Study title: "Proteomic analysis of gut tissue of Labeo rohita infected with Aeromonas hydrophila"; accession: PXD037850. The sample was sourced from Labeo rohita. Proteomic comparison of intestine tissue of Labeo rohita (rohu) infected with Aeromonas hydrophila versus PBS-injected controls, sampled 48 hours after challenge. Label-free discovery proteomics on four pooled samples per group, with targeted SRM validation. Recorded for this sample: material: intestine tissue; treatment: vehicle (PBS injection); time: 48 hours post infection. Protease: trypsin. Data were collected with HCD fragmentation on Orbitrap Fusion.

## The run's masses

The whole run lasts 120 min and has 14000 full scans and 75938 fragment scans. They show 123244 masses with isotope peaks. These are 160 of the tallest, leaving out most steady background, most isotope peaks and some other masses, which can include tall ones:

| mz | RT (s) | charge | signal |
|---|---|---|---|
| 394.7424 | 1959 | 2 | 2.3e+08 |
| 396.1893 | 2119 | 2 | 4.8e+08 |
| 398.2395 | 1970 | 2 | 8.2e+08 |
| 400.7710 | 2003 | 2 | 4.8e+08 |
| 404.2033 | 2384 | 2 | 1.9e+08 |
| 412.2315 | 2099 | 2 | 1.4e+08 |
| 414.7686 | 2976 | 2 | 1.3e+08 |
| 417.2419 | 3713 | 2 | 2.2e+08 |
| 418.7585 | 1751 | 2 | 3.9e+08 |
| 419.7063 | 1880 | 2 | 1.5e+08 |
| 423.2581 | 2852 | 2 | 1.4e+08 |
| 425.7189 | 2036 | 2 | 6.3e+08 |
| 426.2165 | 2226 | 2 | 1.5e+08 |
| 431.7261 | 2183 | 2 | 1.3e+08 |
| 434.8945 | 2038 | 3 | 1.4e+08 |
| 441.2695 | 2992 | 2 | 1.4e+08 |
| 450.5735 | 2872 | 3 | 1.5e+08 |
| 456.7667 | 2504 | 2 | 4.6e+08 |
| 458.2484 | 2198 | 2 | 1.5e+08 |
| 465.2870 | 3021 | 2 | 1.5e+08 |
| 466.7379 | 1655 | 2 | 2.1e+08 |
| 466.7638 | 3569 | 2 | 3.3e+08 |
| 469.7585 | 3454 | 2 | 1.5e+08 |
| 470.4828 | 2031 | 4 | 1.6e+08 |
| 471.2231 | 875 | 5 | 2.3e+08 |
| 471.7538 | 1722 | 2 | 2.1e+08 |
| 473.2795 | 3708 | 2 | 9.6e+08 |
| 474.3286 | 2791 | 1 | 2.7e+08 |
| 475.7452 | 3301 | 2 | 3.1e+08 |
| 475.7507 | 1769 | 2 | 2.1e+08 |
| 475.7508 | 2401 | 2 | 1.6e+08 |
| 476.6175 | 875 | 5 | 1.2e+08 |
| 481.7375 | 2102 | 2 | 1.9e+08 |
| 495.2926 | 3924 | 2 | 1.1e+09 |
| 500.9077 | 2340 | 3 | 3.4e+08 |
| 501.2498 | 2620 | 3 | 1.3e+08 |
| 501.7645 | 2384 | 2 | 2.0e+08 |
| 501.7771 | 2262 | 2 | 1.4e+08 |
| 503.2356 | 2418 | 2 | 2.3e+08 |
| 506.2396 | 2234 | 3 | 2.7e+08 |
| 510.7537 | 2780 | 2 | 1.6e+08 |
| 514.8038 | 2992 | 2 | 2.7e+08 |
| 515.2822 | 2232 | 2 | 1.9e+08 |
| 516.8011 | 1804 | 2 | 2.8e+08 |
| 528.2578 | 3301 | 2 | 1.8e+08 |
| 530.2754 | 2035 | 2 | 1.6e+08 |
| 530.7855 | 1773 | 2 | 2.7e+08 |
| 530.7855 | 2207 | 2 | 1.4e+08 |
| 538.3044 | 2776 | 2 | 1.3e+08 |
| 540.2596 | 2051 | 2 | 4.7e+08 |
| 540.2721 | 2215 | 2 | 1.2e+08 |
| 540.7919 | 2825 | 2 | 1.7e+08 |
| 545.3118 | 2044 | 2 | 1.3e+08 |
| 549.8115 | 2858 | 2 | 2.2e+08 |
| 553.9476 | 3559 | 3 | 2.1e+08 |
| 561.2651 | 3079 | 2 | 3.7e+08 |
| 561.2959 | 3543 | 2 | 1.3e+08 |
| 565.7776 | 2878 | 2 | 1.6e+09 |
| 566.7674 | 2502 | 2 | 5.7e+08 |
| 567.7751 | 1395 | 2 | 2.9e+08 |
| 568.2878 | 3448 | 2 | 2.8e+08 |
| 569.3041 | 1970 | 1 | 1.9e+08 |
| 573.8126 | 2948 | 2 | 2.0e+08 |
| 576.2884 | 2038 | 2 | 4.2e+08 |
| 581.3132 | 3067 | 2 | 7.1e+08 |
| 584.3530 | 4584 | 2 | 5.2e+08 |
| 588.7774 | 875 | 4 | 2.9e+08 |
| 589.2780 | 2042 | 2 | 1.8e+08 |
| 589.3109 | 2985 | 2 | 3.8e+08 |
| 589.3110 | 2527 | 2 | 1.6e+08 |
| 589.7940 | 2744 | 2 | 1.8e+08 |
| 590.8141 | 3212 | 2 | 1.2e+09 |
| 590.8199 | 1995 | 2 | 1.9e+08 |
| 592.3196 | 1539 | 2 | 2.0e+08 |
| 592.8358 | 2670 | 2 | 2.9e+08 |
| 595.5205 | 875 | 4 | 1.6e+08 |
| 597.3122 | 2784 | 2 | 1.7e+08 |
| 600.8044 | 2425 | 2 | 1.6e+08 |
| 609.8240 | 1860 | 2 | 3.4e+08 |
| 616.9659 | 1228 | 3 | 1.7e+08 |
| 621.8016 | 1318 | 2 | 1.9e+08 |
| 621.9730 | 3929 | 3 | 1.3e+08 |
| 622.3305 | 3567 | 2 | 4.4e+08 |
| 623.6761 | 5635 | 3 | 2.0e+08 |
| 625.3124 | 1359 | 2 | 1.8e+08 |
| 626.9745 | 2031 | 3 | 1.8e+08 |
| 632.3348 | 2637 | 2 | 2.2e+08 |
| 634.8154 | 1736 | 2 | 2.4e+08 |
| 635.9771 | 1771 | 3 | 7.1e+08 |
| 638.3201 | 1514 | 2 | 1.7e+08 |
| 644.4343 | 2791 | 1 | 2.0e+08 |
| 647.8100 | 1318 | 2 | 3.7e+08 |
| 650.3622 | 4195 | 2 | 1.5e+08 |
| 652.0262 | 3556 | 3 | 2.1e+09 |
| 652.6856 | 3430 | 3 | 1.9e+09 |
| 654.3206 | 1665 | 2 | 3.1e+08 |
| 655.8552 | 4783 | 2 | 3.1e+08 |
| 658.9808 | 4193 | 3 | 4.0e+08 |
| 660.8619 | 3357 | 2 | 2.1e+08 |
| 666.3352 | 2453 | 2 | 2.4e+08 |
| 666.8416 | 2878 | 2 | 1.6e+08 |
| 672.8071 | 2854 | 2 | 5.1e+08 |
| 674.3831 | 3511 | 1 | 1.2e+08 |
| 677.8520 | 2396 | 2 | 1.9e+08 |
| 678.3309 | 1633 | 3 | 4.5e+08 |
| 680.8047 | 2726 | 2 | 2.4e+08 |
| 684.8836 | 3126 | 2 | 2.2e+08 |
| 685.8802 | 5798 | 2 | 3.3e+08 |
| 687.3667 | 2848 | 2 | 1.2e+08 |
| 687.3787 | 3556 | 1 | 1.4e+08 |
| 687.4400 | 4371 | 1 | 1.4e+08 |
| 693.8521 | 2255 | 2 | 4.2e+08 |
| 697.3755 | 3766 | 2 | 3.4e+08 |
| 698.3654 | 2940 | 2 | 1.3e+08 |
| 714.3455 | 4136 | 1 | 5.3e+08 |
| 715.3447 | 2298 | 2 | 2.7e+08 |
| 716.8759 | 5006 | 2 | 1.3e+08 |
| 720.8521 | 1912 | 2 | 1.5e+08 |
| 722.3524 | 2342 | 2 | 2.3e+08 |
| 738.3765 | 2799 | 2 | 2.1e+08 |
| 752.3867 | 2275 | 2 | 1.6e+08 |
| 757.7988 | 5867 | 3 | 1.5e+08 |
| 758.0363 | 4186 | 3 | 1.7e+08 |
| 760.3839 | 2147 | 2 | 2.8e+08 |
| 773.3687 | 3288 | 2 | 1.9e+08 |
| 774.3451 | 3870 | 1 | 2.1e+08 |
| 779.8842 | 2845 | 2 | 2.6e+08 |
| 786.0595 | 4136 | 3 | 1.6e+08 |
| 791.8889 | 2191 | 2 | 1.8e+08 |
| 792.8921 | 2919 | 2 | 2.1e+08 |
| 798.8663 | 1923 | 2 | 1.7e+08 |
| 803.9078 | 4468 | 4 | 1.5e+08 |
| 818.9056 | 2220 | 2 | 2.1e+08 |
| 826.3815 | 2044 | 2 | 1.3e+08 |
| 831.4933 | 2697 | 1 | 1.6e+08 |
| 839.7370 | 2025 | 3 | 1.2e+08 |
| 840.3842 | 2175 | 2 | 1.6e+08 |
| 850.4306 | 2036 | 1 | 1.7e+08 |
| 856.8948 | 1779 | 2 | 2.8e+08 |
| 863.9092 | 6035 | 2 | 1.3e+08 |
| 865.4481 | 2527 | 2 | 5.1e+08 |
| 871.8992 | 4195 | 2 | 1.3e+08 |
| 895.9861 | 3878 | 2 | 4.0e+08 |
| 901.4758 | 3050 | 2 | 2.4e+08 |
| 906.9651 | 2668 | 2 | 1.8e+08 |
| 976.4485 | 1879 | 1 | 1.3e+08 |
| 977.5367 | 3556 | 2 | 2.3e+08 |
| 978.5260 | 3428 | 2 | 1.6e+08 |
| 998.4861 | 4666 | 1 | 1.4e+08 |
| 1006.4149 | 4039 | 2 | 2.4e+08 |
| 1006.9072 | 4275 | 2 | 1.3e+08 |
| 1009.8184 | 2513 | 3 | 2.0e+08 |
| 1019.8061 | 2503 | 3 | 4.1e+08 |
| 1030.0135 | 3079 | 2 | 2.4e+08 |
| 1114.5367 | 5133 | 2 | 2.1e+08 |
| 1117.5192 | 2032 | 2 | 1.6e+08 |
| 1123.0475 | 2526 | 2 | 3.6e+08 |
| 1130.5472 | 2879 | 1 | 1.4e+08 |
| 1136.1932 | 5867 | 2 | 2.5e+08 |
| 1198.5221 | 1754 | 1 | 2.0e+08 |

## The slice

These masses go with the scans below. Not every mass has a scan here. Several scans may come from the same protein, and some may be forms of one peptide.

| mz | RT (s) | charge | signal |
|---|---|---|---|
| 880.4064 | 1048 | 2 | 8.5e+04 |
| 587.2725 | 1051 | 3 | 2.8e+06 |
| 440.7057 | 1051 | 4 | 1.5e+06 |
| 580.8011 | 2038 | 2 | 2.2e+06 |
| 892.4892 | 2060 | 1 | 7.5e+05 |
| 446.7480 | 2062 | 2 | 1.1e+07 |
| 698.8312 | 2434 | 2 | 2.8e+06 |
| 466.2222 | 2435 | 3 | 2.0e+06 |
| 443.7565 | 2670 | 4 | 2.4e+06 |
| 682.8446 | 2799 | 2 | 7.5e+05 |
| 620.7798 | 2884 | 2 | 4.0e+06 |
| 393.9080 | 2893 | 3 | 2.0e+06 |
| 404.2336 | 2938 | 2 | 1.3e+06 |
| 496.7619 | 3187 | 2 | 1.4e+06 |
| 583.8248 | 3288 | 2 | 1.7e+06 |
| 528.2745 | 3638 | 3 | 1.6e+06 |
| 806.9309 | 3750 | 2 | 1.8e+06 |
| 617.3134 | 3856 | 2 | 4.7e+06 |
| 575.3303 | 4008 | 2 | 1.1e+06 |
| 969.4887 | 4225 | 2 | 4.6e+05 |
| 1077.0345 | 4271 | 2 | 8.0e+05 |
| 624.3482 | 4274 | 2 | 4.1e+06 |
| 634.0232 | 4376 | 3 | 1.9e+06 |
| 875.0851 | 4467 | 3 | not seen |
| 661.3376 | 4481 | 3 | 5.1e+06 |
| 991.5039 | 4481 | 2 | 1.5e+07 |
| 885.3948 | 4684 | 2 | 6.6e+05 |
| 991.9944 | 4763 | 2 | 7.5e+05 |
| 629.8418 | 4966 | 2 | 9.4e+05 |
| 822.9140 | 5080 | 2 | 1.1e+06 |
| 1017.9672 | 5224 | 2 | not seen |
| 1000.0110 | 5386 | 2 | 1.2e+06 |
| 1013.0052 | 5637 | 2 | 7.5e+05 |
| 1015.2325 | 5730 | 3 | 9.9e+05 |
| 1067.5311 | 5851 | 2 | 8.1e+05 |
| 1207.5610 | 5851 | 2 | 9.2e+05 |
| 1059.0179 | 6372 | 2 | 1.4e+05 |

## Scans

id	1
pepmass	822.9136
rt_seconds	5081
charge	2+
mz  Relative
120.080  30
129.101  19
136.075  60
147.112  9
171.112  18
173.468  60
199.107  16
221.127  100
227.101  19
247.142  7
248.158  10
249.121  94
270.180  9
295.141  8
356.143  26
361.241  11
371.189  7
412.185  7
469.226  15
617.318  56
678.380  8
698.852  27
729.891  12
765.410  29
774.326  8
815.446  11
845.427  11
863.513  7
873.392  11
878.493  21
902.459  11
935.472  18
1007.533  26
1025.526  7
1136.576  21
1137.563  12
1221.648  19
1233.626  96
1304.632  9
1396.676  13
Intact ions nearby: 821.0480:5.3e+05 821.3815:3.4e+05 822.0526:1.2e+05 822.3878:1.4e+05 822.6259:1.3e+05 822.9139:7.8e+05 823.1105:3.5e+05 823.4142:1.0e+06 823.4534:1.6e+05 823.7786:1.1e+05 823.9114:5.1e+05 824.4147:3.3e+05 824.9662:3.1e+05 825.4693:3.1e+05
Putative peptide: TFYPEEISSMVLTK (prob. 99%)
From: a variant or close relative of Heat shock cognate 71 kDa protein (ROHU_010736, A0A498LTI4)
Assignments:
ion	m/z
imm. F	120.080
y1-18	129.101
imm. Y	136.075
y1	147.112
internal PE-28	199.107
a2	221.127
internal PE	227.101
y2	248.158
b2	249.121
internal PEE	356.143
y3	361.241
b3	412.185
internal PEEI	469.226
y11(2+)	617.318
y6	678.380
y12(2+)	698.852
y7	765.410
y8	878.493
y9	1007.533
y10	1136.576
y11	1233.626

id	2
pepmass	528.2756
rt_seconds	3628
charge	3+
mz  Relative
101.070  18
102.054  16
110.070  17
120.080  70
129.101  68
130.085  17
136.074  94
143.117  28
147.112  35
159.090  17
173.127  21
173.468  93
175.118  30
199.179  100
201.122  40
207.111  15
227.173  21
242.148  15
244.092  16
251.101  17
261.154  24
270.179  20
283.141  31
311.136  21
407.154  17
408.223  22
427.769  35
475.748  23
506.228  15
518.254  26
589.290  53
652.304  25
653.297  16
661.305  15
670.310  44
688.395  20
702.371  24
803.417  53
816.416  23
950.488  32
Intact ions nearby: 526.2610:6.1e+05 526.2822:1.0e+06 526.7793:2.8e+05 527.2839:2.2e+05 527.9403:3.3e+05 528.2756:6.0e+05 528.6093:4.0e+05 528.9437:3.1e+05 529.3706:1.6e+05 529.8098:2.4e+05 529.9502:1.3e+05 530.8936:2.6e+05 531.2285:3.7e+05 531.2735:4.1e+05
Putative peptide: LLQDYFN(deam)GKELNK (prob. 99%)
From: Heat shock cognate 71 kDa protein (ROHU_010736, A0A498LTI4)
Assignments:
ion	m/z
imm. Q	101.070
imm. E	102.054
imm. F	120.080
y1-18	129.101
y1-17	130.085
imm. Y	136.074
y1	147.112
a2	199.179
b2	227.173
internal LQ	242.148
internal QD	244.092
y2	261.154
internal YF-28	283.141
internal YF	311.136
internal QDY	407.154
y8(2+)	475.748
y11-17(2+)	670.310
y6	688.395
y7	803.417
y8	950.488

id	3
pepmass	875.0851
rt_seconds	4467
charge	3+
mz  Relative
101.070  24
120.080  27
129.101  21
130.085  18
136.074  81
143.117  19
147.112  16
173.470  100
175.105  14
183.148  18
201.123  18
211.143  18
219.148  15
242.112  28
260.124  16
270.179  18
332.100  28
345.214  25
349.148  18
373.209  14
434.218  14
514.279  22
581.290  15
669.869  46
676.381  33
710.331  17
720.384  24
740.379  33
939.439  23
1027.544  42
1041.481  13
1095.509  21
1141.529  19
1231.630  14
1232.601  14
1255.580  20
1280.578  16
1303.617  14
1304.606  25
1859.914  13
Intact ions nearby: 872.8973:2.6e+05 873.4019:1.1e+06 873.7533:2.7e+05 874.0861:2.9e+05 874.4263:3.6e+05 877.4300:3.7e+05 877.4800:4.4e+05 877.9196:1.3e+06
Putative peptide: YGQPLFQGGTGVYNTTTQEFGTEK (prob. 90%)
From: Desmocollin-2-like isoform X1 (ROHU_028176, A0A498MCX3)
Assignments:
ion	m/z
imm. Q	101.070
imm. F	120.080
y1-18	129.101
y1-17	130.085
imm. Y	136.074
y1	147.112
b3	349.148
y4	434.218
y5	581.290
y6	710.331
y8	939.439
y10	1141.529
y11	1255.580

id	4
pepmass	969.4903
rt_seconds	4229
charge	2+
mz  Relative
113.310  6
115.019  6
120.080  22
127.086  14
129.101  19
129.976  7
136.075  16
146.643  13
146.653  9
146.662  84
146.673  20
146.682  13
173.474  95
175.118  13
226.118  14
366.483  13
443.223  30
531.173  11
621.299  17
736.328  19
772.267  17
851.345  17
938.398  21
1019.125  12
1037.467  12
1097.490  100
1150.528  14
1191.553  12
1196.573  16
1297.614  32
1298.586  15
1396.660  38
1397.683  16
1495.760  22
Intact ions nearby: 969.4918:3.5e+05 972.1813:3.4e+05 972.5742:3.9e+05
Putative peptide: AVSNAVVTVPAYFNDSQR (prob. 90%)
From: a variant or close relative of Heat shock cognate 71 kDa protein (ROHU_010736, A0A498LTI4)
Assignments:
ion	m/z
imm. F	120.080
imm. Y	136.075
y1	175.118
b5	443.223
y9	1097.490
y10	1196.573
y11	1297.614
y12	1396.660
y13	1495.760

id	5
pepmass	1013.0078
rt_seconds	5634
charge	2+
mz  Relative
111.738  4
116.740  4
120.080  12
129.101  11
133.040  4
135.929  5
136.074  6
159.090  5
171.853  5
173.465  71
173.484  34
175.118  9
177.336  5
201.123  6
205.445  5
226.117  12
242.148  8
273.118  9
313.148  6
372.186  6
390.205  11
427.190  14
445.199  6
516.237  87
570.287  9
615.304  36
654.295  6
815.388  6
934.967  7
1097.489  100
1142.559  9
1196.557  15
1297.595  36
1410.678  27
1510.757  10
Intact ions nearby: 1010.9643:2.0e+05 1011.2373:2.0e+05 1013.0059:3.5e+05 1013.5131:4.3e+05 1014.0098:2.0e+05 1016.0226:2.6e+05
Putative peptide: (carb)-TVSNAVITVPAYFNDSQR (prob. 40%); other (prob. 60%)
From: Heat shock cognate 71 kDa protein (ROHU_010736, A0A498LTI4), if the peptide is right
Assignments:
ion	m/z
imm. F	120.080
imm. Y	136.074
y1	175.118
internal TV	201.123
b2-18	226.117
internal SNA	273.118
b3-18	313.148
internal VSNA	372.186
y3	390.205
b4-18	427.190
b4	445.199
b5	516.237
b6	615.304
y9	1097.489
y10	1196.557
y11	1297.595
y12	1410.678

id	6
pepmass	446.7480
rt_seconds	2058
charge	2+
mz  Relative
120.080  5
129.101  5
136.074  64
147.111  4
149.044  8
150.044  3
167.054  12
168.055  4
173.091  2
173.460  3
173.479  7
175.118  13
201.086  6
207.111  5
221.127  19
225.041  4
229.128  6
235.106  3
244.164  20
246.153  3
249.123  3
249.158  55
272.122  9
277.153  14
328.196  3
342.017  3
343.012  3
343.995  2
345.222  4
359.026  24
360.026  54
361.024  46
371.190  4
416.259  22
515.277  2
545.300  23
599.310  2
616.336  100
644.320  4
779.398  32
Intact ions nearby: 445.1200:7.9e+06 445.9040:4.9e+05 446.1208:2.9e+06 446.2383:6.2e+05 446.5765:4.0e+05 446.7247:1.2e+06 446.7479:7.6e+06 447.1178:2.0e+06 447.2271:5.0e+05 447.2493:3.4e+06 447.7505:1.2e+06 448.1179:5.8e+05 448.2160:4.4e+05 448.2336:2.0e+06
Putative peptide: LYAEAVAR (prob. 99%)
From: Phosphoglycerate kinase (ROHU_030517, A0A498LZY5)
Assignments:
ion	m/z
imm. Y	136.074
internal AE-28	173.091
y1	175.118
internal AE	201.086
internal YA-28	207.111
y2-17	229.128
internal YA	235.106
y2	246.153
a2	249.158
internal AEA	272.122
b2	277.153
y3-17	328.196
y3	345.222
internal AEAV	371.190
y4	416.259
y5	545.300
y6-17	599.310
y6	616.336
y7	779.398

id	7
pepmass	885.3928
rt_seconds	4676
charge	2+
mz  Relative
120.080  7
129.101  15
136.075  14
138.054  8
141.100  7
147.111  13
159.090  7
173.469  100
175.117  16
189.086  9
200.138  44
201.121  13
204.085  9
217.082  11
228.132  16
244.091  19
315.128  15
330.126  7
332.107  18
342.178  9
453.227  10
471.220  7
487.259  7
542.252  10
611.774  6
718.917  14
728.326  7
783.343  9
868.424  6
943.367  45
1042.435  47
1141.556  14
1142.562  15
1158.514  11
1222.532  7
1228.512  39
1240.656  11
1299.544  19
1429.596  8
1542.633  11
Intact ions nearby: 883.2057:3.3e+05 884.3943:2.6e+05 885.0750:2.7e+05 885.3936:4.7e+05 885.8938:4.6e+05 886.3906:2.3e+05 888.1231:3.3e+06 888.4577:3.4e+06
Putative peptide: NINEAWVC(cam)TNDMFR (prob. 99%)
From: Translin-associated factor X-interacting 1-like protein (ROHU_026348, A0A498MFR0)
Assignments:
ion	m/z
imm. F	120.080
imm. W	159.090
y1	175.117
a2	200.138
b2	228.132
internal NE	244.091
internal NEA	315.128
b3	342.178
y3	453.227
b4	471.220
b5	542.252
b6	728.326
y6	783.343
y7	943.367
y8	1042.435
y9	1228.512
y10	1299.544
y12	1542.633

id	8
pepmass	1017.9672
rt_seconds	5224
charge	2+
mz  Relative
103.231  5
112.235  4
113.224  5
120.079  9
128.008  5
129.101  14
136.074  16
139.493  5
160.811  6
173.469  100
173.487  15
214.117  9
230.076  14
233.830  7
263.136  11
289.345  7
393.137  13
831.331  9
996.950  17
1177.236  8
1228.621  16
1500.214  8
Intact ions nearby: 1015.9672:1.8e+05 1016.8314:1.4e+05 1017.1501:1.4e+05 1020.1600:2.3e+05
Putative peptide: no reliable match

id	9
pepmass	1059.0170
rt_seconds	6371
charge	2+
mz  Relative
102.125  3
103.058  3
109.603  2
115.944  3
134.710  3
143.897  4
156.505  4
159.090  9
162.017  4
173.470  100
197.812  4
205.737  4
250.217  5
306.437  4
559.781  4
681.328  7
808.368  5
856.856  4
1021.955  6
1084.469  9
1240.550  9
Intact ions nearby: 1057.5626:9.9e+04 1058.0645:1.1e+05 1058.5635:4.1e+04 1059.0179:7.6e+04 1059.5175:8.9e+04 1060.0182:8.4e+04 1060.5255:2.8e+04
Putative peptide: (pyro)-QIVWNGPVGVFEWDNFAR (prob. 60%); other (prob. 40%)
From: Phosphoglycerate kinase (ROHU_030517, A0A498LZY5), if the peptide is right
Assignments:
ion	m/z
imm. W	159.090
b6	681.328
y6	808.368
y8	1084.469
y10	1240.550

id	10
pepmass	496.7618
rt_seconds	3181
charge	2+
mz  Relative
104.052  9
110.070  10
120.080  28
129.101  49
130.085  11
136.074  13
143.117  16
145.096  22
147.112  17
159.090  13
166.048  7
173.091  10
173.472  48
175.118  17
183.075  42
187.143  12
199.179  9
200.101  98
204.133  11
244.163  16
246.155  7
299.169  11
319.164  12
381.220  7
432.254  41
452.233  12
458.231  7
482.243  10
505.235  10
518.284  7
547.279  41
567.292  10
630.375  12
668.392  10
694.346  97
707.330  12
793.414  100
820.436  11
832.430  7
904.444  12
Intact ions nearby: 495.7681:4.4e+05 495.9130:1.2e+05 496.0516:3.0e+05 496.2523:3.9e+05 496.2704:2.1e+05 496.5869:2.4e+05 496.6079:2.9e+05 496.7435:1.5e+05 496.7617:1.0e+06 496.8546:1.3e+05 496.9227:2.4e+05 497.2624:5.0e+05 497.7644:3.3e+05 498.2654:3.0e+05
Putative peptide: AQVFDLSGR (prob. 99%)
From: Desmocollin-2-like isoform X1 (ROHU_028176, A0A498MCX3)
Assignments:
ion	m/z
imm. F	120.080
y1	175.118
b2-17	183.075
b2	200.101
b3	299.169
y4	432.254
y8-18(2+)	452.233
y5	547.279
y6	694.346
y7	793.414
y8-17	904.444

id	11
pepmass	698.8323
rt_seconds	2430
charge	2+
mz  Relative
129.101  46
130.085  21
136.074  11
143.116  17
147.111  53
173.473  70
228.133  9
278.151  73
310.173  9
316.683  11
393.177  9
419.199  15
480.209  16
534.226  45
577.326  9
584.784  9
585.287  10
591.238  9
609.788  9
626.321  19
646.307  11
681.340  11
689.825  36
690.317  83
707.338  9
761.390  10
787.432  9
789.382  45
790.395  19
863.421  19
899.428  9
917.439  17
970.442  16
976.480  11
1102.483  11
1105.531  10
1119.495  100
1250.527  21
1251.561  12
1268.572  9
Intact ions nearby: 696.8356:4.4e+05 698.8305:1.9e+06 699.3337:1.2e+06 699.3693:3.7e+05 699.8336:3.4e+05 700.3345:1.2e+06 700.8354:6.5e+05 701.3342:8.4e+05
Putative peptide: RFDDGVVQSDMK (prob. 99%)
From: Heat shock cognate 71 kDa protein (ROHU_010736, A0A498LTI4)
Assignments:
ion	m/z
y1-18	129.101
y1-17	130.085
y1	147.111
internal VQ	228.133
y2	278.151
y3	393.177
b3	419.199
y4	480.209
b4	534.226
y5-17	591.238
precursor-18(2+)	689.825
b6	690.317
y6	707.338
a7	761.390
b7	789.382
y8	863.421
b8-18	899.428
b8	917.439
b10	1119.495
b11	1250.527

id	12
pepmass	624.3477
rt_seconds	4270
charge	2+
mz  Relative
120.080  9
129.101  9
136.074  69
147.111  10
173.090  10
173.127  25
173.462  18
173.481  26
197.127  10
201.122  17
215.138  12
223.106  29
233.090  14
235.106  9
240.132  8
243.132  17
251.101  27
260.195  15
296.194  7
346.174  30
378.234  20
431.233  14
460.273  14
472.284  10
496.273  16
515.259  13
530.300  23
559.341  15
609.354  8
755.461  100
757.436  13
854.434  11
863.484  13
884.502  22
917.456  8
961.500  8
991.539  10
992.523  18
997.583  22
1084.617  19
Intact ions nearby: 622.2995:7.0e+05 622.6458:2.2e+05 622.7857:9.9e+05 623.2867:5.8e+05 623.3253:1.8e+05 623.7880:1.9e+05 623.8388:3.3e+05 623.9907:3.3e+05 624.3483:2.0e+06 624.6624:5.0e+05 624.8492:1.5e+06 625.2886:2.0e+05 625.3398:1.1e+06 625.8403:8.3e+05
Putative peptide: YSLEPVVAELK (prob. 99%)
From: Phosphoglycerate kinase (ROHU_030517, A0A498LZY5)
Assignments:
ion	m/z
y1-18	129.101
imm. Y	136.074
y1	147.111
internal SL-28	173.127
internal PV	197.127
internal SL	201.122
internal LE-28	215.138
a2	223.106
b2-18	233.090
internal LE	243.132
b2	251.101
y2	260.195
internal PVV	296.194
b3-18	346.174
y7(2+)	378.234
y4	460.273
internal PVVAE	496.273
y5	559.341
internal PVVAEL	609.354
y7	755.461
y8	884.502
y9	997.583
y10	1084.617

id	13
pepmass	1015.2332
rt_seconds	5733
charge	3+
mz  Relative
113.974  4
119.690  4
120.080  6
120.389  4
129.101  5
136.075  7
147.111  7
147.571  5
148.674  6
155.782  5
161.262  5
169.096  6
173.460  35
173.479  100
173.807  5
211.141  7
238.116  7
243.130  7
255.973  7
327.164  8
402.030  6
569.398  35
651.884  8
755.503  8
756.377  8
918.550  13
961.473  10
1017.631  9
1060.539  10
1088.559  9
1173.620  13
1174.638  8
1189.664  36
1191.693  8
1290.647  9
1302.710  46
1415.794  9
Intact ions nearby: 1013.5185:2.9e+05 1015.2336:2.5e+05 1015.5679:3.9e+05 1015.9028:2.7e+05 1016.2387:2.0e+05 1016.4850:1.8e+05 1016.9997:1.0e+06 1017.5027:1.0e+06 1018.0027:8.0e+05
Putative peptide: LKDTTDTSVVLEPASAILN(deam)GVYSVPLIVK (prob. 90%)
From: Desmocollin-2-like isoform X1 (ROHU_028176, A0A498MCX3)
Assignments:
ion	m/z
y1-18	129.101
imm. Y	136.075
y1	147.111
internal PASA	327.164
y5	569.398
y12(2+)	651.884
y7	755.503
y8	918.550
b9	961.473
y9	1017.631
b10	1060.539
b11	1173.620
y11	1189.664

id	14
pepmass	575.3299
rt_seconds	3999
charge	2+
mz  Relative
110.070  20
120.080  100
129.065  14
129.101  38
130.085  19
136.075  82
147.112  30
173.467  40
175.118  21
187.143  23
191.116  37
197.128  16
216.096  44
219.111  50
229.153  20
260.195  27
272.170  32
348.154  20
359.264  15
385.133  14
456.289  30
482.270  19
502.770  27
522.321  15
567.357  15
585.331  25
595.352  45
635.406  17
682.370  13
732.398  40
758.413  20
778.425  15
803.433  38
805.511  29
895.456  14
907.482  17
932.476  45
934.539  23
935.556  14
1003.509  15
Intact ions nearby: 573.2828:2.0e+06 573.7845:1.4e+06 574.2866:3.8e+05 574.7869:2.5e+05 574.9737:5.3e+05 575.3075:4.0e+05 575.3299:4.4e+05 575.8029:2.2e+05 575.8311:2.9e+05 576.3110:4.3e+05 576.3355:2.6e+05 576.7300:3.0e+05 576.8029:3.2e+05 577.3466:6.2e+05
Putative peptide: TNEGLLYVIK (prob. 99%)
From: Desmocollin-2-like isoform X1 (ROHU_028176, A0A498MCX3)
Assignments:
ion	m/z
y1-18	129.101
y1-17	130.085
imm. Y	136.075
y1	147.112
b2	216.096
y2	260.195
y3	359.264
b4-17	385.133
y4	522.321
y5	635.406
y7	805.511

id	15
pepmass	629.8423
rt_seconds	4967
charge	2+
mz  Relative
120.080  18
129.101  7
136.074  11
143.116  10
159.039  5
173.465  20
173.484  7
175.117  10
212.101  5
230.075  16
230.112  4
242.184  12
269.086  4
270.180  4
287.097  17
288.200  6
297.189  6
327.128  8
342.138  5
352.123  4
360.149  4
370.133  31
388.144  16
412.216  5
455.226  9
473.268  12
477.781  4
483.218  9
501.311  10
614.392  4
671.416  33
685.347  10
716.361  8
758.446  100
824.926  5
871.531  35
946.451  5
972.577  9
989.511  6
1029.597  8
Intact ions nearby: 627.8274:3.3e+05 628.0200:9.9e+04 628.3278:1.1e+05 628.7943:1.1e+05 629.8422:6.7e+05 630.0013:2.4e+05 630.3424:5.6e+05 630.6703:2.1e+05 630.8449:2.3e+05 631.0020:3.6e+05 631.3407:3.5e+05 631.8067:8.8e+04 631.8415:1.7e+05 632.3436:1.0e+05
Putative peptide: (carb)-DAGTISGLNVLR (prob. 90%)
From: Heat shock cognate 71 kDa protein (ROHU_010736, A0A498LTI4)
Assignments:
ion	m/z
b1	159.039
y1	175.117
internal AGT-18	212.101
b2	230.075
internal AGT	230.112
b3-18	269.086
b3	287.097
y2	288.200
a4	360.149
b4-18	370.133
b4	388.144
b5-18	483.218
y4	501.311
y5	614.392
y6	671.416
y7	758.446
y8	871.531
y9	972.577
y10	1029.597

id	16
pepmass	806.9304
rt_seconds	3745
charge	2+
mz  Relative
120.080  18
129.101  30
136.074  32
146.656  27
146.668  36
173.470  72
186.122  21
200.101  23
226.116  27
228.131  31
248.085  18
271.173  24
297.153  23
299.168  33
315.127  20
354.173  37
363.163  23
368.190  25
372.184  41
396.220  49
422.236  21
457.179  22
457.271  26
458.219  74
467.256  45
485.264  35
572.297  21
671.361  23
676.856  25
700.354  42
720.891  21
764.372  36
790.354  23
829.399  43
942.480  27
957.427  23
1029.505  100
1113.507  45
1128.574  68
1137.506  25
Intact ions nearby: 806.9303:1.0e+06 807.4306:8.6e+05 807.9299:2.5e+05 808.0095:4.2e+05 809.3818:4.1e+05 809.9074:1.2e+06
Putative peptide: QSAVVSLVADSPSPQK (prob. 60%); other (prob. 40%)
From: P2Y purinoceptor 1 (H4Q32_015715, A0ABQ8LH22), if the peptide is right
Assignments:
ion	m/z
y1-18	129.101
b4-18	368.190
b5-18	467.256
b5	485.264
b6	572.297
y8	829.399
y11	1128.574

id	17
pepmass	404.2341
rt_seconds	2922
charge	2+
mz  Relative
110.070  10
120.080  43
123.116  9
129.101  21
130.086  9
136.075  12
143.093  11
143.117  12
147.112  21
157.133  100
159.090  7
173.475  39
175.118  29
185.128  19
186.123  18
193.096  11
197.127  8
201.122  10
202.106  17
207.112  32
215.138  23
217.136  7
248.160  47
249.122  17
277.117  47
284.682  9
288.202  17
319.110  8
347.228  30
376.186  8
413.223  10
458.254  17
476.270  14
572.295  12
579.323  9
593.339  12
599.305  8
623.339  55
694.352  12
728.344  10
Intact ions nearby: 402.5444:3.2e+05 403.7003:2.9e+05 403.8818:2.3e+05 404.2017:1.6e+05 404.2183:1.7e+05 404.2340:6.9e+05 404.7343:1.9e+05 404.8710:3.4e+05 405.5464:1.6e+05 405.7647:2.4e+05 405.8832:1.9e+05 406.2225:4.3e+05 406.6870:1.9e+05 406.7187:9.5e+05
Putative peptide: ALFEVTK (prob. 90%)
From: Desmocollin-2-like isoform X1 (ROHU_028176, A0A498MCX3)
Assignments:
ion	m/z
imm. F	120.080
y1-18	129.101
y1-17	130.086
y1	147.112
a2	157.133
b2	185.128
internal VT	201.122
y2	248.160
internal FE-28	249.122
internal FE	277.117
y3	347.228
internal FEV	376.186
y4	476.270
y5	623.339

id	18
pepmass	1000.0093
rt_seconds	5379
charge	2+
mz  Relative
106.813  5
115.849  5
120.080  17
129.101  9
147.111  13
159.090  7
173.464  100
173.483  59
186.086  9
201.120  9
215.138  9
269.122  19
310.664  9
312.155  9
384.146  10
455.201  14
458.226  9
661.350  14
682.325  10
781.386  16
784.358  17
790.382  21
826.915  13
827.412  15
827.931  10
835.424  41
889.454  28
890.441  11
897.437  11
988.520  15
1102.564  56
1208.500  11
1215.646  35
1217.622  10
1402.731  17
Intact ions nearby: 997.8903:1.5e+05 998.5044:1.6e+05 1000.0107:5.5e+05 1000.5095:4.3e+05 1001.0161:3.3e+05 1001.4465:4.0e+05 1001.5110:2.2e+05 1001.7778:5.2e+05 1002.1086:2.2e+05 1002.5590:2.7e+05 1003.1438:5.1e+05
Putative peptide: ITDPGNWINVVENTGELK (prob. 99%)
From: Desmocollin-2-like isoform X1 (ROHU_028176, A0A498MCX3)
Assignments:
ion	m/z
y1-18	129.101
y1	147.111
imm. W	159.090
b2	215.138
internal PGN	269.122
b3-18	312.155
internal DPGN	384.146
internal PGNW	455.201
y6	661.350
internal PGNWIN	682.325
b7	784.358
y7	790.382
y15-17(2+)	826.915
y15-17(2+) iso1	827.412
y15(2+)	835.424
y8	889.454
b8	897.437
y9	988.520
y10	1102.564
y11	1215.646

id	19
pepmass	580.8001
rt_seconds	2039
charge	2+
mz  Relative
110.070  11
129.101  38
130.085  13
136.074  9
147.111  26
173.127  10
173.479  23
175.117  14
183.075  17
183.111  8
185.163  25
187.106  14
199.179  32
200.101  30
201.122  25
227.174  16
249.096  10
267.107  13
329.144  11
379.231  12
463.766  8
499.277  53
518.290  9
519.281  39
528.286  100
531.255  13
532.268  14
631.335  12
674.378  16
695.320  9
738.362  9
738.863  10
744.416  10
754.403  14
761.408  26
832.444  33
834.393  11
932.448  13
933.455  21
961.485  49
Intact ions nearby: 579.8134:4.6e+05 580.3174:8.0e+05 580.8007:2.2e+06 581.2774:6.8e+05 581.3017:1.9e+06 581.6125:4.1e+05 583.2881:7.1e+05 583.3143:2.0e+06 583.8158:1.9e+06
Putative peptide: AQEASGVTELR (prob. 99%)
From: GTPase IMAP family member 4 (H4Q32_011653, A0ABQ8MK15)
Assignments:
ion	m/z
y1	175.117
b2-17	183.075
b2	200.101
b3	329.144
y4	518.290
y6	674.378
y7	761.408
y8	832.444
y9	961.485

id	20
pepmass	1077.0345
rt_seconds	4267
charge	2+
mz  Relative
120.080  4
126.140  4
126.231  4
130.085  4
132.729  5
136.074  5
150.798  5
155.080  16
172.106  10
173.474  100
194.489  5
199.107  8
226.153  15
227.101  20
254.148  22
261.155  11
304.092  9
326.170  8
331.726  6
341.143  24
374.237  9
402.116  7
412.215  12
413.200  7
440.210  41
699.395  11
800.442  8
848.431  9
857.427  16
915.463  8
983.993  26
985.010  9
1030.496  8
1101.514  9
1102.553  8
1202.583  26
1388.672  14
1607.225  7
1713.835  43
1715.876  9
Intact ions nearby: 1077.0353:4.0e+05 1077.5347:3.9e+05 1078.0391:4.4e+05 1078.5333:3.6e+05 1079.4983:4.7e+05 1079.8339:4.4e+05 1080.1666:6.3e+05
Putative peptide: ADPGVPEVSVTADDTPEVLNK (prob. 99%)
From: Phosphatidate cytidylyltransferase (ROHU_018054, A0A498NA81)
Assignments:
ion	m/z
y1-17	130.085
internal PG	155.080
internal TP	199.107
internal PE	227.101
internal PGV	254.148
y2	261.155
internal VPE	326.170
b4	341.143
y3	374.237
a5	412.215
internal PEVS	413.200
b5	440.210
y6	699.395
y7	800.442
y16(2+)	857.427
y8	915.463
y19(2+)	983.993
y9	1030.496
y11	1202.583
y13	1388.672
y16	1713.835

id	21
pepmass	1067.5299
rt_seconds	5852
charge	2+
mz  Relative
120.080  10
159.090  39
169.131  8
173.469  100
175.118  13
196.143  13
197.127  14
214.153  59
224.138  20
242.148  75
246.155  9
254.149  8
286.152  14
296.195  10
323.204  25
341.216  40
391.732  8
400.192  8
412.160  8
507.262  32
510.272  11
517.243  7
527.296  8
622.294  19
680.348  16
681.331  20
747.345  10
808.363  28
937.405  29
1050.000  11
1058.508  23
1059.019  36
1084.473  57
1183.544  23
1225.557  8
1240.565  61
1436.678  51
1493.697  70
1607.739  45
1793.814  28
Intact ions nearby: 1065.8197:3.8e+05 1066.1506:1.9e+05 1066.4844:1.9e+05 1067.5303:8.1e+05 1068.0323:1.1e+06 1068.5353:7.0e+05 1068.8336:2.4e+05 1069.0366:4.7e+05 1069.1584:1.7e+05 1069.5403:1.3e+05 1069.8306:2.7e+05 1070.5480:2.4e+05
Putative peptide: QIVWNGPVGVFEWDNFAR (prob. 99%)
From: Phosphoglycerate kinase (ROHU_030517, A0A498LZY5)
Assignments:
ion	m/z
imm. F	120.080
imm. W	159.090
internal PV-28	169.131
y1	175.118
internal PV	197.127
a2	214.153
b2-18	224.138
b2	242.148
y2	246.155
internal GPV	254.149
internal VW	286.152
b3-18	323.204
b3	341.216
internal VWN	400.192
y4	507.262
b4-17	510.272
b4	527.296
y5	622.294
b6-18	680.348
b6-17	681.331
y13(2+)	747.345
y6	808.363
y7	937.405
precursor-18(2+)	1058.508
precursor-17(2+)	1059.019
y8	1084.473
y9	1183.544
y10	1240.565
y12	1436.678
y13	1493.697
y14	1607.739
y15	1793.814

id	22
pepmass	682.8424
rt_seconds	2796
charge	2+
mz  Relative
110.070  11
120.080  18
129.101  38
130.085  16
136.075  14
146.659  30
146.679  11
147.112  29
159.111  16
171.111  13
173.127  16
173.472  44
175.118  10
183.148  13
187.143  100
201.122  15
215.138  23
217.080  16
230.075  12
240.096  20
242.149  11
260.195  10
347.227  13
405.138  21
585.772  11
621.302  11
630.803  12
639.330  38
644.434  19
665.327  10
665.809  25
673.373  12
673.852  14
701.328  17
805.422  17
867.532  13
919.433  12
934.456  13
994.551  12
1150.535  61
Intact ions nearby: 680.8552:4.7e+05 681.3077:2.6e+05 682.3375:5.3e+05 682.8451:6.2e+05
Putative peptide: TLSEETSVEEIK (prob. 90%)
From: GTPase IMAP family member 4 (H4Q32_011653, A0ABQ8MK15)
Assignments:
ion	m/z
y1-18	129.101
y1-17	130.085
y1	147.112
a2	187.143
b2	215.138
y2	260.195
y7	805.422
y8	934.456
y10	1150.535

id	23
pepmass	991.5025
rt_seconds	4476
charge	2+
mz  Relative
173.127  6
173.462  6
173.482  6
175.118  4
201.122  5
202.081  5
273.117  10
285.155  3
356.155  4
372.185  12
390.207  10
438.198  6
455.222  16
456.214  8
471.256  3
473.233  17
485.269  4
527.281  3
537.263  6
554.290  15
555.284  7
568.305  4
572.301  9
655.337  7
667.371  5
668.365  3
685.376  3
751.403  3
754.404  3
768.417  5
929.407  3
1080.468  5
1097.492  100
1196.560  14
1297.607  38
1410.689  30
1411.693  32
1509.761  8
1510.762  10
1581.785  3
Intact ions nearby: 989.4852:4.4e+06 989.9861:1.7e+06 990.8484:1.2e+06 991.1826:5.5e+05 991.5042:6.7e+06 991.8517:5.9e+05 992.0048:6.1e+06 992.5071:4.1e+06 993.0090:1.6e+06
Putative peptide: TVSNAVITVPAYFNDSQR (prob. 99%)
From: Heat shock cognate 71 kDa protein (ROHU_010736, A0A498LTI4)
Assignments:
ion	m/z
a2	173.127
y1	175.118
b2	201.122
internal SN	202.081
internal SNA	273.117
internal NAV	285.155
internal VSNA	372.185
y3	390.207
b5-18	455.222
b5	473.233
b6-18	554.290
b6	572.301
b7-18	667.371
b7	685.376
b8-18	768.417
y7	929.407
y9-17	1080.468
y9	1097.492
y10	1196.560
y11	1297.607
y12	1410.689
y12 iso1	1411.693
y13	1509.761
y13 iso1	1510.762

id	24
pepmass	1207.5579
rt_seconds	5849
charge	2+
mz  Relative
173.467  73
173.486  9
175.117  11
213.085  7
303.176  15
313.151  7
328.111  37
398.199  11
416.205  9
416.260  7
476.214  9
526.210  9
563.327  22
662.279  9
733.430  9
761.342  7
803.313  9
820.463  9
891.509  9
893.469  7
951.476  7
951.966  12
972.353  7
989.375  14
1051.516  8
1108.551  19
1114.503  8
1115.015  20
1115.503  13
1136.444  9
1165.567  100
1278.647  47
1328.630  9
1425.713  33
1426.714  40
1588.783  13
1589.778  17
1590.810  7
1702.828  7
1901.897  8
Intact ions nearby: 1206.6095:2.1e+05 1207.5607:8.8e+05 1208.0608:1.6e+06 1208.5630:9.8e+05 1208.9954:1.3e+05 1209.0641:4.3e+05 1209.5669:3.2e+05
Putative peptide: DAPDDPTNYFIGGC(cam)ASGIFLGAR (prob. 99%)
From: NADH dehydrogenase [ubiquinone] 1 alpha subcomplex subunit 11 (ROHU_016542, A0A498NJS7)
Assignments:
ion	m/z
y1	175.117
internal PD	213.085
y3	303.176
internal PTN	313.151
internal PDD	328.111
y4	416.260
internal PTNY	476.214
internal PDDPT	526.210
y5	563.327
y7	733.430
y8	820.463
y9	891.509
b9-17	972.353
b9	989.375
y10	1051.516
y11	1108.551
y21(2+)	1114.503
b10	1136.444
y12	1165.567
y13	1278.647
y14	1425.713
y14 iso1	1426.714
y15	1588.783
y15 iso1	1589.778
y16	1702.828

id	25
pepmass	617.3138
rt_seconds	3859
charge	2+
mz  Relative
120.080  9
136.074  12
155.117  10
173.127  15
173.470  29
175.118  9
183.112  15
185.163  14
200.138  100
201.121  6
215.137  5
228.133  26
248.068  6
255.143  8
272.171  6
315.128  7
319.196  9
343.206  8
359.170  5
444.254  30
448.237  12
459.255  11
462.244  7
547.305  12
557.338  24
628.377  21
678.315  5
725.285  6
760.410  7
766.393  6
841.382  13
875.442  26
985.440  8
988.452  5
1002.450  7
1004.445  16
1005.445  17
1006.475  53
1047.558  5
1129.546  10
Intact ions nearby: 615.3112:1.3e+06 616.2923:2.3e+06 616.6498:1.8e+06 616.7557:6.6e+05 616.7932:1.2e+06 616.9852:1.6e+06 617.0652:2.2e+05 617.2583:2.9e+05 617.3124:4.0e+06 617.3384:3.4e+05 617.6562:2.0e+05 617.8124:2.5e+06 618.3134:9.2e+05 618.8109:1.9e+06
Putative peptide: NLMDNVVEATK (prob. 99%)
From: Phosphoglycerate kinase (ROHU_030517, A0A498LZY5)
Assignments:
ion	m/z
a2	200.138
b2	228.133
y3	319.196
b3	359.170
y4	448.237
y5	547.305
y7	760.410
y8	875.442
y9	1006.475
Probably co-isolated: NLYYTDWTR [z=2] - y1 175.118, y3 462.244, y5 678.315, y6 841.382, y7 1004.445

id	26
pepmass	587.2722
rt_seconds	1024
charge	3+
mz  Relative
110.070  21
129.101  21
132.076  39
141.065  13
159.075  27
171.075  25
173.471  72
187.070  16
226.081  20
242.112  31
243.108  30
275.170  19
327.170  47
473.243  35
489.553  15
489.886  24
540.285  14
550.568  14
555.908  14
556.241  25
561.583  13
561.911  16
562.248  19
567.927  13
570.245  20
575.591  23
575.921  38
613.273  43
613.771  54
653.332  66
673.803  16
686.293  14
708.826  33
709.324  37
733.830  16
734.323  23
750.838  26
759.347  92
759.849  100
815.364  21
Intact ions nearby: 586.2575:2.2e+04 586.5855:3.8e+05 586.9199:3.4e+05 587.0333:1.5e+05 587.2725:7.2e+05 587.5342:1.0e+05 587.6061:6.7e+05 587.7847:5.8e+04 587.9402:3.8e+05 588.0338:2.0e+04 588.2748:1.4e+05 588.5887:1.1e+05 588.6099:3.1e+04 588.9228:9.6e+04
Putative peptide: NQTAERDEFEHQQK (prob. 90%)
From: Heat shock cognate 71 kDa protein (ROHU_010736, A0A498LTI4)
Assignments:
ion	m/z
imm. H	110.070
y1-18	129.101
b2-17	226.081
b2	243.108
y2	275.170
y4	540.285
y11(2+)	708.826
y11(2+) iso1	709.324
y12-17(2+)	750.838
y12(2+)	759.347
y12(2+) iso1	759.849
b7	815.364

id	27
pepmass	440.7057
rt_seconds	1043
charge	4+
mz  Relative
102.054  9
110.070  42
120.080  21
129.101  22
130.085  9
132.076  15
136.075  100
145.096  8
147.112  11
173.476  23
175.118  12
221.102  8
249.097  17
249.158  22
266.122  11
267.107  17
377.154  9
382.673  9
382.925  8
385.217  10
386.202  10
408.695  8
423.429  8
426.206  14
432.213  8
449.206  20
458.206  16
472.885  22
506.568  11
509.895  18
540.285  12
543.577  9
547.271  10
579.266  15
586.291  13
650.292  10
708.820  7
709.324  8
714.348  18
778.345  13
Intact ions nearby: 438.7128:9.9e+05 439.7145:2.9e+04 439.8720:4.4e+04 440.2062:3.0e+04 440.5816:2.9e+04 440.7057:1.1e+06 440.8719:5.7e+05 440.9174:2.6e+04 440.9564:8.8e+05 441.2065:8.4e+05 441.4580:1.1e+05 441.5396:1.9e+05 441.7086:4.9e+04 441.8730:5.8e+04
Putative peptide: NQTAERDEFEHQQK (prob. 90%)
From: Heat shock cognate 71 kDa protein (ROHU_010736, A0A498LTI4)
Assignments:
ion	m/z
imm. E	102.054
imm. H	110.070
imm. F	120.080
y1-18	129.101
y1-17	130.085
y1	147.112
y3-18	385.217
y3-17	386.202
y10(3+)	449.206
y11(3+)	472.885
y12(3+)	506.568
y4	540.285
y11(2+)	708.820
y11(2+) iso1	709.324

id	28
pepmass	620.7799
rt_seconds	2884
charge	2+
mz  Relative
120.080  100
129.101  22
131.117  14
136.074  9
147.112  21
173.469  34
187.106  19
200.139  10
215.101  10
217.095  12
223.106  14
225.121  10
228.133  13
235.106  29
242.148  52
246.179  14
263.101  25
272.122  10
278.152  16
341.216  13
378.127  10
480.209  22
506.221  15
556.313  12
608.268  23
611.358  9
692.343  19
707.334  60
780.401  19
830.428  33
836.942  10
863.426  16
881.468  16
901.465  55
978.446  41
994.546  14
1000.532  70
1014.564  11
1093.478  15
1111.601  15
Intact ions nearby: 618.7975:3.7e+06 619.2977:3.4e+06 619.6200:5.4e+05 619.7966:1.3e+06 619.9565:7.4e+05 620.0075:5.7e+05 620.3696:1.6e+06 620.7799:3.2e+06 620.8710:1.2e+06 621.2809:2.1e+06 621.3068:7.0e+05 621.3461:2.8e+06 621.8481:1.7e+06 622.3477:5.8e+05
Relative to scan 11, this peptide measures about 156.10 Da lighter. Shared peaks include that scan's y1, y2, y4, y6 and y8. Shifted by that mass: that scan's b3 to 263.101 (b2 here), b4 to 378.127 (b3 here).
Putative peptide: FDDGVVQSDMK (prob. 99%)
From: Heat shock cognate 71 kDa protein (ROHU_010736, A0A498LTI4)
Assignments:
ion	m/z
imm. F	120.080
y1-18	129.101
y1	147.112
internal VQ-28	200.139
internal VQ	228.133
a2	235.106
b2	263.101
internal DGV	272.122
y2	278.152
b3	378.127
y4	480.209
y5	608.268
y6	707.334
y8	863.426
y9	978.446
y10	1093.478
Probably co-isolated: LQVAGEITTGPR [z=2] - b2 242.148, b3 341.216, y8 830.428, y9 901.465, y10 1000.532

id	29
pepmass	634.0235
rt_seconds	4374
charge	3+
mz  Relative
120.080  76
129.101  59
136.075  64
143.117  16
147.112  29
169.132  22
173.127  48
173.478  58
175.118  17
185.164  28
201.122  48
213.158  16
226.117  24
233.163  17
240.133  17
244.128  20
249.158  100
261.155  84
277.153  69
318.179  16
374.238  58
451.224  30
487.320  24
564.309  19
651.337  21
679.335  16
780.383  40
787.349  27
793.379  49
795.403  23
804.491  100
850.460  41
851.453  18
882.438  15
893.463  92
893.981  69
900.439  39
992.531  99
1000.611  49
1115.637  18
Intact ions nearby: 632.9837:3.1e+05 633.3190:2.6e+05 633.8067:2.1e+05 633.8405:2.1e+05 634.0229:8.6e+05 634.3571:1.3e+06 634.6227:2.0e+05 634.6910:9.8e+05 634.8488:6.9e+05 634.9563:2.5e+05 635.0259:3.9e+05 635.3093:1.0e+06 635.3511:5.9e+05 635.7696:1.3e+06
Putative peptide: ISGQGVDKDPVGLFILNK (prob. 99%)
From: Desmocollin-2-like isoform X1 (ROHU_028176, A0A498MCX3)
Assignments:
ion	m/z
imm. F	120.080
y1-18	129.101
y1	147.112
a2	173.127
b2	201.122
b3-18	240.133
y2-17	244.128
y2	261.155
internal GLF	318.179
y3	374.238
y4	487.320
y7	804.491
y16(2+)	850.460
y17(2+)	893.981
b9	900.439
y9	1000.611
y10	1115.637
Probably co-isolated: YLVLENYIGGK [z=2] - b2 277.153, y6 651.337, y7 780.383, y8 893.463, y9 992.531

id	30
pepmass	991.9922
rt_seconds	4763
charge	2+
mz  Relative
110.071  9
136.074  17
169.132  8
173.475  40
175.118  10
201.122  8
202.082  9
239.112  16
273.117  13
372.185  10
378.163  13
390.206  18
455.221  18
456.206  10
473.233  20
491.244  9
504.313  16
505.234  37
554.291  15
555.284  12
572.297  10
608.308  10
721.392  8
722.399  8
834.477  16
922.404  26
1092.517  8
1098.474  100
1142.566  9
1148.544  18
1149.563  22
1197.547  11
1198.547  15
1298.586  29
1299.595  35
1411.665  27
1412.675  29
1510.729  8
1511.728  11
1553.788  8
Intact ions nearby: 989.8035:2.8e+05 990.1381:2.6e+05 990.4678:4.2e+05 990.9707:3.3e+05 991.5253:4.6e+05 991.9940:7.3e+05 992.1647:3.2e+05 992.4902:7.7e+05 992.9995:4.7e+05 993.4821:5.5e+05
Against scan 23, the neutral mass is about 0.98 Da heavier. Recurring here: scan 23's b2, b5, b6, y1 and y3. Shifted by that mass: scan 23's y9 to 1098.474, y10 to 1197.547, y11 to 1298.586, y12 to 1411.665, y13 to 1510.729.
Putative peptide: TVSNAVITVPAYFN(deam)DSQR (prob. 98%)
From: Heat shock cognate 71 kDa protein (ROHU_010736, A0A498LTI4)
Assignments:
ion	m/z
imm. Y	136.074
y1	175.118
b2	201.122
internal SN	202.082
internal SNA	273.117
internal VSNA	372.185
y3	390.206
b5-18	455.221
b5-17	456.206
b5	473.233
y4	505.234
b6-18	554.291
b6	572.297
y9	1098.474
y10	1197.547
y10 iso1	1198.547
y11	1298.586
y11 iso1	1299.595
y12	1411.665
y12 iso1	1412.675
y13	1510.729
y13 iso1	1511.728

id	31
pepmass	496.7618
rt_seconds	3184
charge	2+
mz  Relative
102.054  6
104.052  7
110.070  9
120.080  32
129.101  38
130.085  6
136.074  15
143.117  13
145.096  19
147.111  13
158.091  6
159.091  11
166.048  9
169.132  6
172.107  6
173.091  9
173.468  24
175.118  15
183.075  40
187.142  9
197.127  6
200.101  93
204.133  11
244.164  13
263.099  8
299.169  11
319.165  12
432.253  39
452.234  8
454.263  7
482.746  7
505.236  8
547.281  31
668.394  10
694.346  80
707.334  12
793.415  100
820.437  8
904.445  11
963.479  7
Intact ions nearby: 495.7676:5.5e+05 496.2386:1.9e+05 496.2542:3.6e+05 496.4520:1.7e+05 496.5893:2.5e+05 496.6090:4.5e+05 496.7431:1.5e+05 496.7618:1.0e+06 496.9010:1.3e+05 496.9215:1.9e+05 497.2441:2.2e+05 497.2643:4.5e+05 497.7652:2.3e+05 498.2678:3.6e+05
The same precursor as scan 10 and at about the same time. The peaks in common include that scan's b2, b3, y1, y4, y5, y6 and y7.
Putative peptide: AQVFDLSGR (prob. 99%)
From: Desmocollin-2-like isoform X1 (ROHU_028176, A0A498MCX3)
Assignments:
ion	m/z
imm. F	120.080
y1-17	158.091
a2	172.107
y1	175.118
b2-17	183.075
b2	200.101
internal FD	263.099
b3	299.169
y4	432.253
y8-18(2+)	452.234
y5	547.281
y6	694.346
y7	793.415
y8-17	904.445

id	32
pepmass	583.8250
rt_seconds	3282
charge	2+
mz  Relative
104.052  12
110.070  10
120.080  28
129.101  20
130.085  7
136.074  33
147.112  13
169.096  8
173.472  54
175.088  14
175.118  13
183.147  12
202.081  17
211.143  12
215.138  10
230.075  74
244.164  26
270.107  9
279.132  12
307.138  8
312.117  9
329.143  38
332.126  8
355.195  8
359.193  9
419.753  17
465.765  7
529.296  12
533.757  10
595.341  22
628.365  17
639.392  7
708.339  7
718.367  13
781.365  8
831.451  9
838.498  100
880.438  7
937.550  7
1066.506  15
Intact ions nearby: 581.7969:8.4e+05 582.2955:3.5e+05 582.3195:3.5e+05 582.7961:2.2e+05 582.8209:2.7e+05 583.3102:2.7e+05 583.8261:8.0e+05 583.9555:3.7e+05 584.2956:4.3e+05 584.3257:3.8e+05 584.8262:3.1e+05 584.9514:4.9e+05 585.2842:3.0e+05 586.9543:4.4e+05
Putative peptide: NDVPLVGVEPK (prob. 99%)
From: Desmocollin-2-like isoform X1 (ROHU_028176, A0A498MCX3)
Assignments:
ion	m/z
y1-18	129.101
y1-17	130.085
y1	147.112
internal PL-28	183.147
a2	202.081
internal PL	211.143
b2	230.075
y2	244.164
b3-17	312.117
b3	329.143
y3-18	355.195
y8(2+)	419.753
y5	529.296
internal PLVGVE	595.341
y6	628.365
y8	838.498

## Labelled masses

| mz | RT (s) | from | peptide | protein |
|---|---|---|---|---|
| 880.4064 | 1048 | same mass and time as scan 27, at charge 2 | NQTAERDEFEHQQK | Heat shock cognate 71 kDa protein (A0A498LTI4) |
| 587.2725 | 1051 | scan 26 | NQTAERDEFEHQQK | Heat shock cognate 71 kDa protein (A0A498LTI4) |
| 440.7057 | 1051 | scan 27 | NQTAERDEFEHQQK | Heat shock cognate 71 kDa protein (A0A498LTI4) |
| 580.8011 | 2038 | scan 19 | AQEASGVTELR | GTPase IMAP family member 4 (A0ABQ8MK15) |
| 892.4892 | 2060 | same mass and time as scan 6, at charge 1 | LYAEAVAR | Phosphoglycerate kinase (A0A498LZY5) |
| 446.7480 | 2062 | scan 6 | LYAEAVAR | Phosphoglycerate kinase (A0A498LZY5) |
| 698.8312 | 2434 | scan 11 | RFDDGVVQSDMK | Heat shock cognate 71 kDa protein (A0A498LTI4) |
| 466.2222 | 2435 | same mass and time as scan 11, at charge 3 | RFDDGVVQSDMK | Heat shock cognate 71 kDa protein (A0A498LTI4) |
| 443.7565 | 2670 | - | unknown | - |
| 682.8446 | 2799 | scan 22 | TLSEETSVEEIK | GTPase IMAP family member 4 (A0ABQ8MK15) |
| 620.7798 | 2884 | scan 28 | FDDGVVQSDMK | Heat shock cognate 71 kDa protein (A0A498LTI4) |
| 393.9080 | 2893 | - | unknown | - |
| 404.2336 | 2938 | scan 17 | ALFEVTK | Desmocollin-2-like isoform X1 (A0A498MCX3) |
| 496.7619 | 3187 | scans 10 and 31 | AQVFDLSGR | Desmocollin-2-like isoform X1 (A0A498MCX3) |
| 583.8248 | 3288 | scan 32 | NDVPLVGVEPK | Desmocollin-2-like isoform X1 (A0A498MCX3) |
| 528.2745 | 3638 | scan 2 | LLQDYFN(deam)GKELNK | Heat shock cognate 71 kDa protein (A0A498LTI4) |
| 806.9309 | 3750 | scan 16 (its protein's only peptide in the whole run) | QSAVVSLVADSPSPQK (uncertain) | P2Y purinoceptor 1 (A0ABQ8LH22), if the peptide is right (rests on one peptide) |
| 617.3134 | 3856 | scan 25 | NLMDNVVEATK | Phosphoglycerate kinase (A0A498LZY5) |
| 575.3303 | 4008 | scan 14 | TNEGLLYVIK | Desmocollin-2-like isoform X1 (A0A498MCX3) |
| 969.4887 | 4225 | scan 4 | AVSNAVVTVPAYFNDSQR | a variant or close relative of Heat shock cognate 71 kDa protein (A0A498LTI4) |
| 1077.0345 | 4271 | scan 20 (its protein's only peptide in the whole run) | ADPGVPEVSVTADDTPEVLNK | Phosphatidate cytidylyltransferase (A0A498NA81) (rests on one peptide) |
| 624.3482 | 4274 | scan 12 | YSLEPVVAELK | Phosphoglycerate kinase (A0A498LZY5) |
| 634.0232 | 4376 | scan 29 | ISGQGVDKDPVGLFILNK | Desmocollin-2-like isoform X1 (A0A498MCX3) |
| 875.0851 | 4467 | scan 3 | YGQPLFQGGTGVYNTTTQEFGTEK | Desmocollin-2-like isoform X1 (A0A498MCX3) |
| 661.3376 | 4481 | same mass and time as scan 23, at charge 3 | TVSNAVITVPAYFNDSQR | Heat shock cognate 71 kDa protein (A0A498LTI4) |
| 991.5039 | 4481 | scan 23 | TVSNAVITVPAYFNDSQR | Heat shock cognate 71 kDa protein (A0A498LTI4) |
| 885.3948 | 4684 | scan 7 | NINEAWVC(cam)TNDMFR | Translin-associated factor X-interacting 1-like protein (A0A498MFR0) |
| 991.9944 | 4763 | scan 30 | TVSNAVITVPAYFN(deam)DSQR | Heat shock cognate 71 kDa protein (A0A498LTI4) |
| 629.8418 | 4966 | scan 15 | (carb)-DAGTISGLNVLR | Heat shock cognate 71 kDa protein (A0A498LTI4) |
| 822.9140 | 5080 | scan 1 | TFYPEEISSMVLTK | a variant or close relative of Heat shock cognate 71 kDa protein (A0A498LTI4) |
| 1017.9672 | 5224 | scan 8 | unknown | - |
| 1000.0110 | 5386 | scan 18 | ITDPGNWINVVENTGELK | Desmocollin-2-like isoform X1 (A0A498MCX3) |
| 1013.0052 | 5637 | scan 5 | (carb)-TVSNAVITVPAYFNDSQR (only a guess) | Heat shock cognate 71 kDa protein (A0A498LTI4), if the peptide is right |
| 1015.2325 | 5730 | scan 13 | LKDTTDTSVVLEPASAILN(deam)GVYSVPLIVK | Desmocollin-2-like isoform X1 (A0A498MCX3) |
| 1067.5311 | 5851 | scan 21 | QIVWNGPVGVFEWDNFAR | Phosphoglycerate kinase (A0A498LZY5) |
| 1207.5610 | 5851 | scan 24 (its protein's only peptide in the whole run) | DAPDDPTNYFIGGC(cam)ASGIFLGAR | NADH dehydrogenase [ubiquinone] 1 alpha subcomplex subunit 11 (A0A498NJS7) (rests on one peptide) |
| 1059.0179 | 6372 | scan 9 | (pyro)-QIVWNGPVGVFEWDNFAR (uncertain) | Phosphoglycerate kinase (A0A498LZY5), if the peptide is right |

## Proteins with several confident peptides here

- Scans 1, 2, 4, 11, 15, 23, 26, 27, 28 and 30: 8 peptides of Heat shock cognate 71 kDa protein (ROHU_010736, A0A498LTI4) or of its close relatives. Scan 5 may belong here too.
- Scans 3, 10, 13, 14, 17, 18, 29, 31 and 32: 8 peptides of Desmocollin-2-like isoform X1 (ROHU_028176, A0A498MCX3). These scans cover residues 165-182, 205-213, 378-384, 399-408, 426-436, 495-512, 608-636 and 765-788 of its 896 residues.
- Scans 6, 12, 21 and 25: 4 peptides of Phosphoglycerate kinase (ROHU_030517, A0A498LZY5). These scans cover residues 76-86, 323-330, 333-350 and 354-364 of its 417 residues. Scan 9 may belong here too.
- Scans 19 and 22: 2 peptides of GTPase IMAP family member 4 (H4Q32_011653, A0ABQ8MK15). These scans cover residues 101-112 and 208-218 of its 323 residues.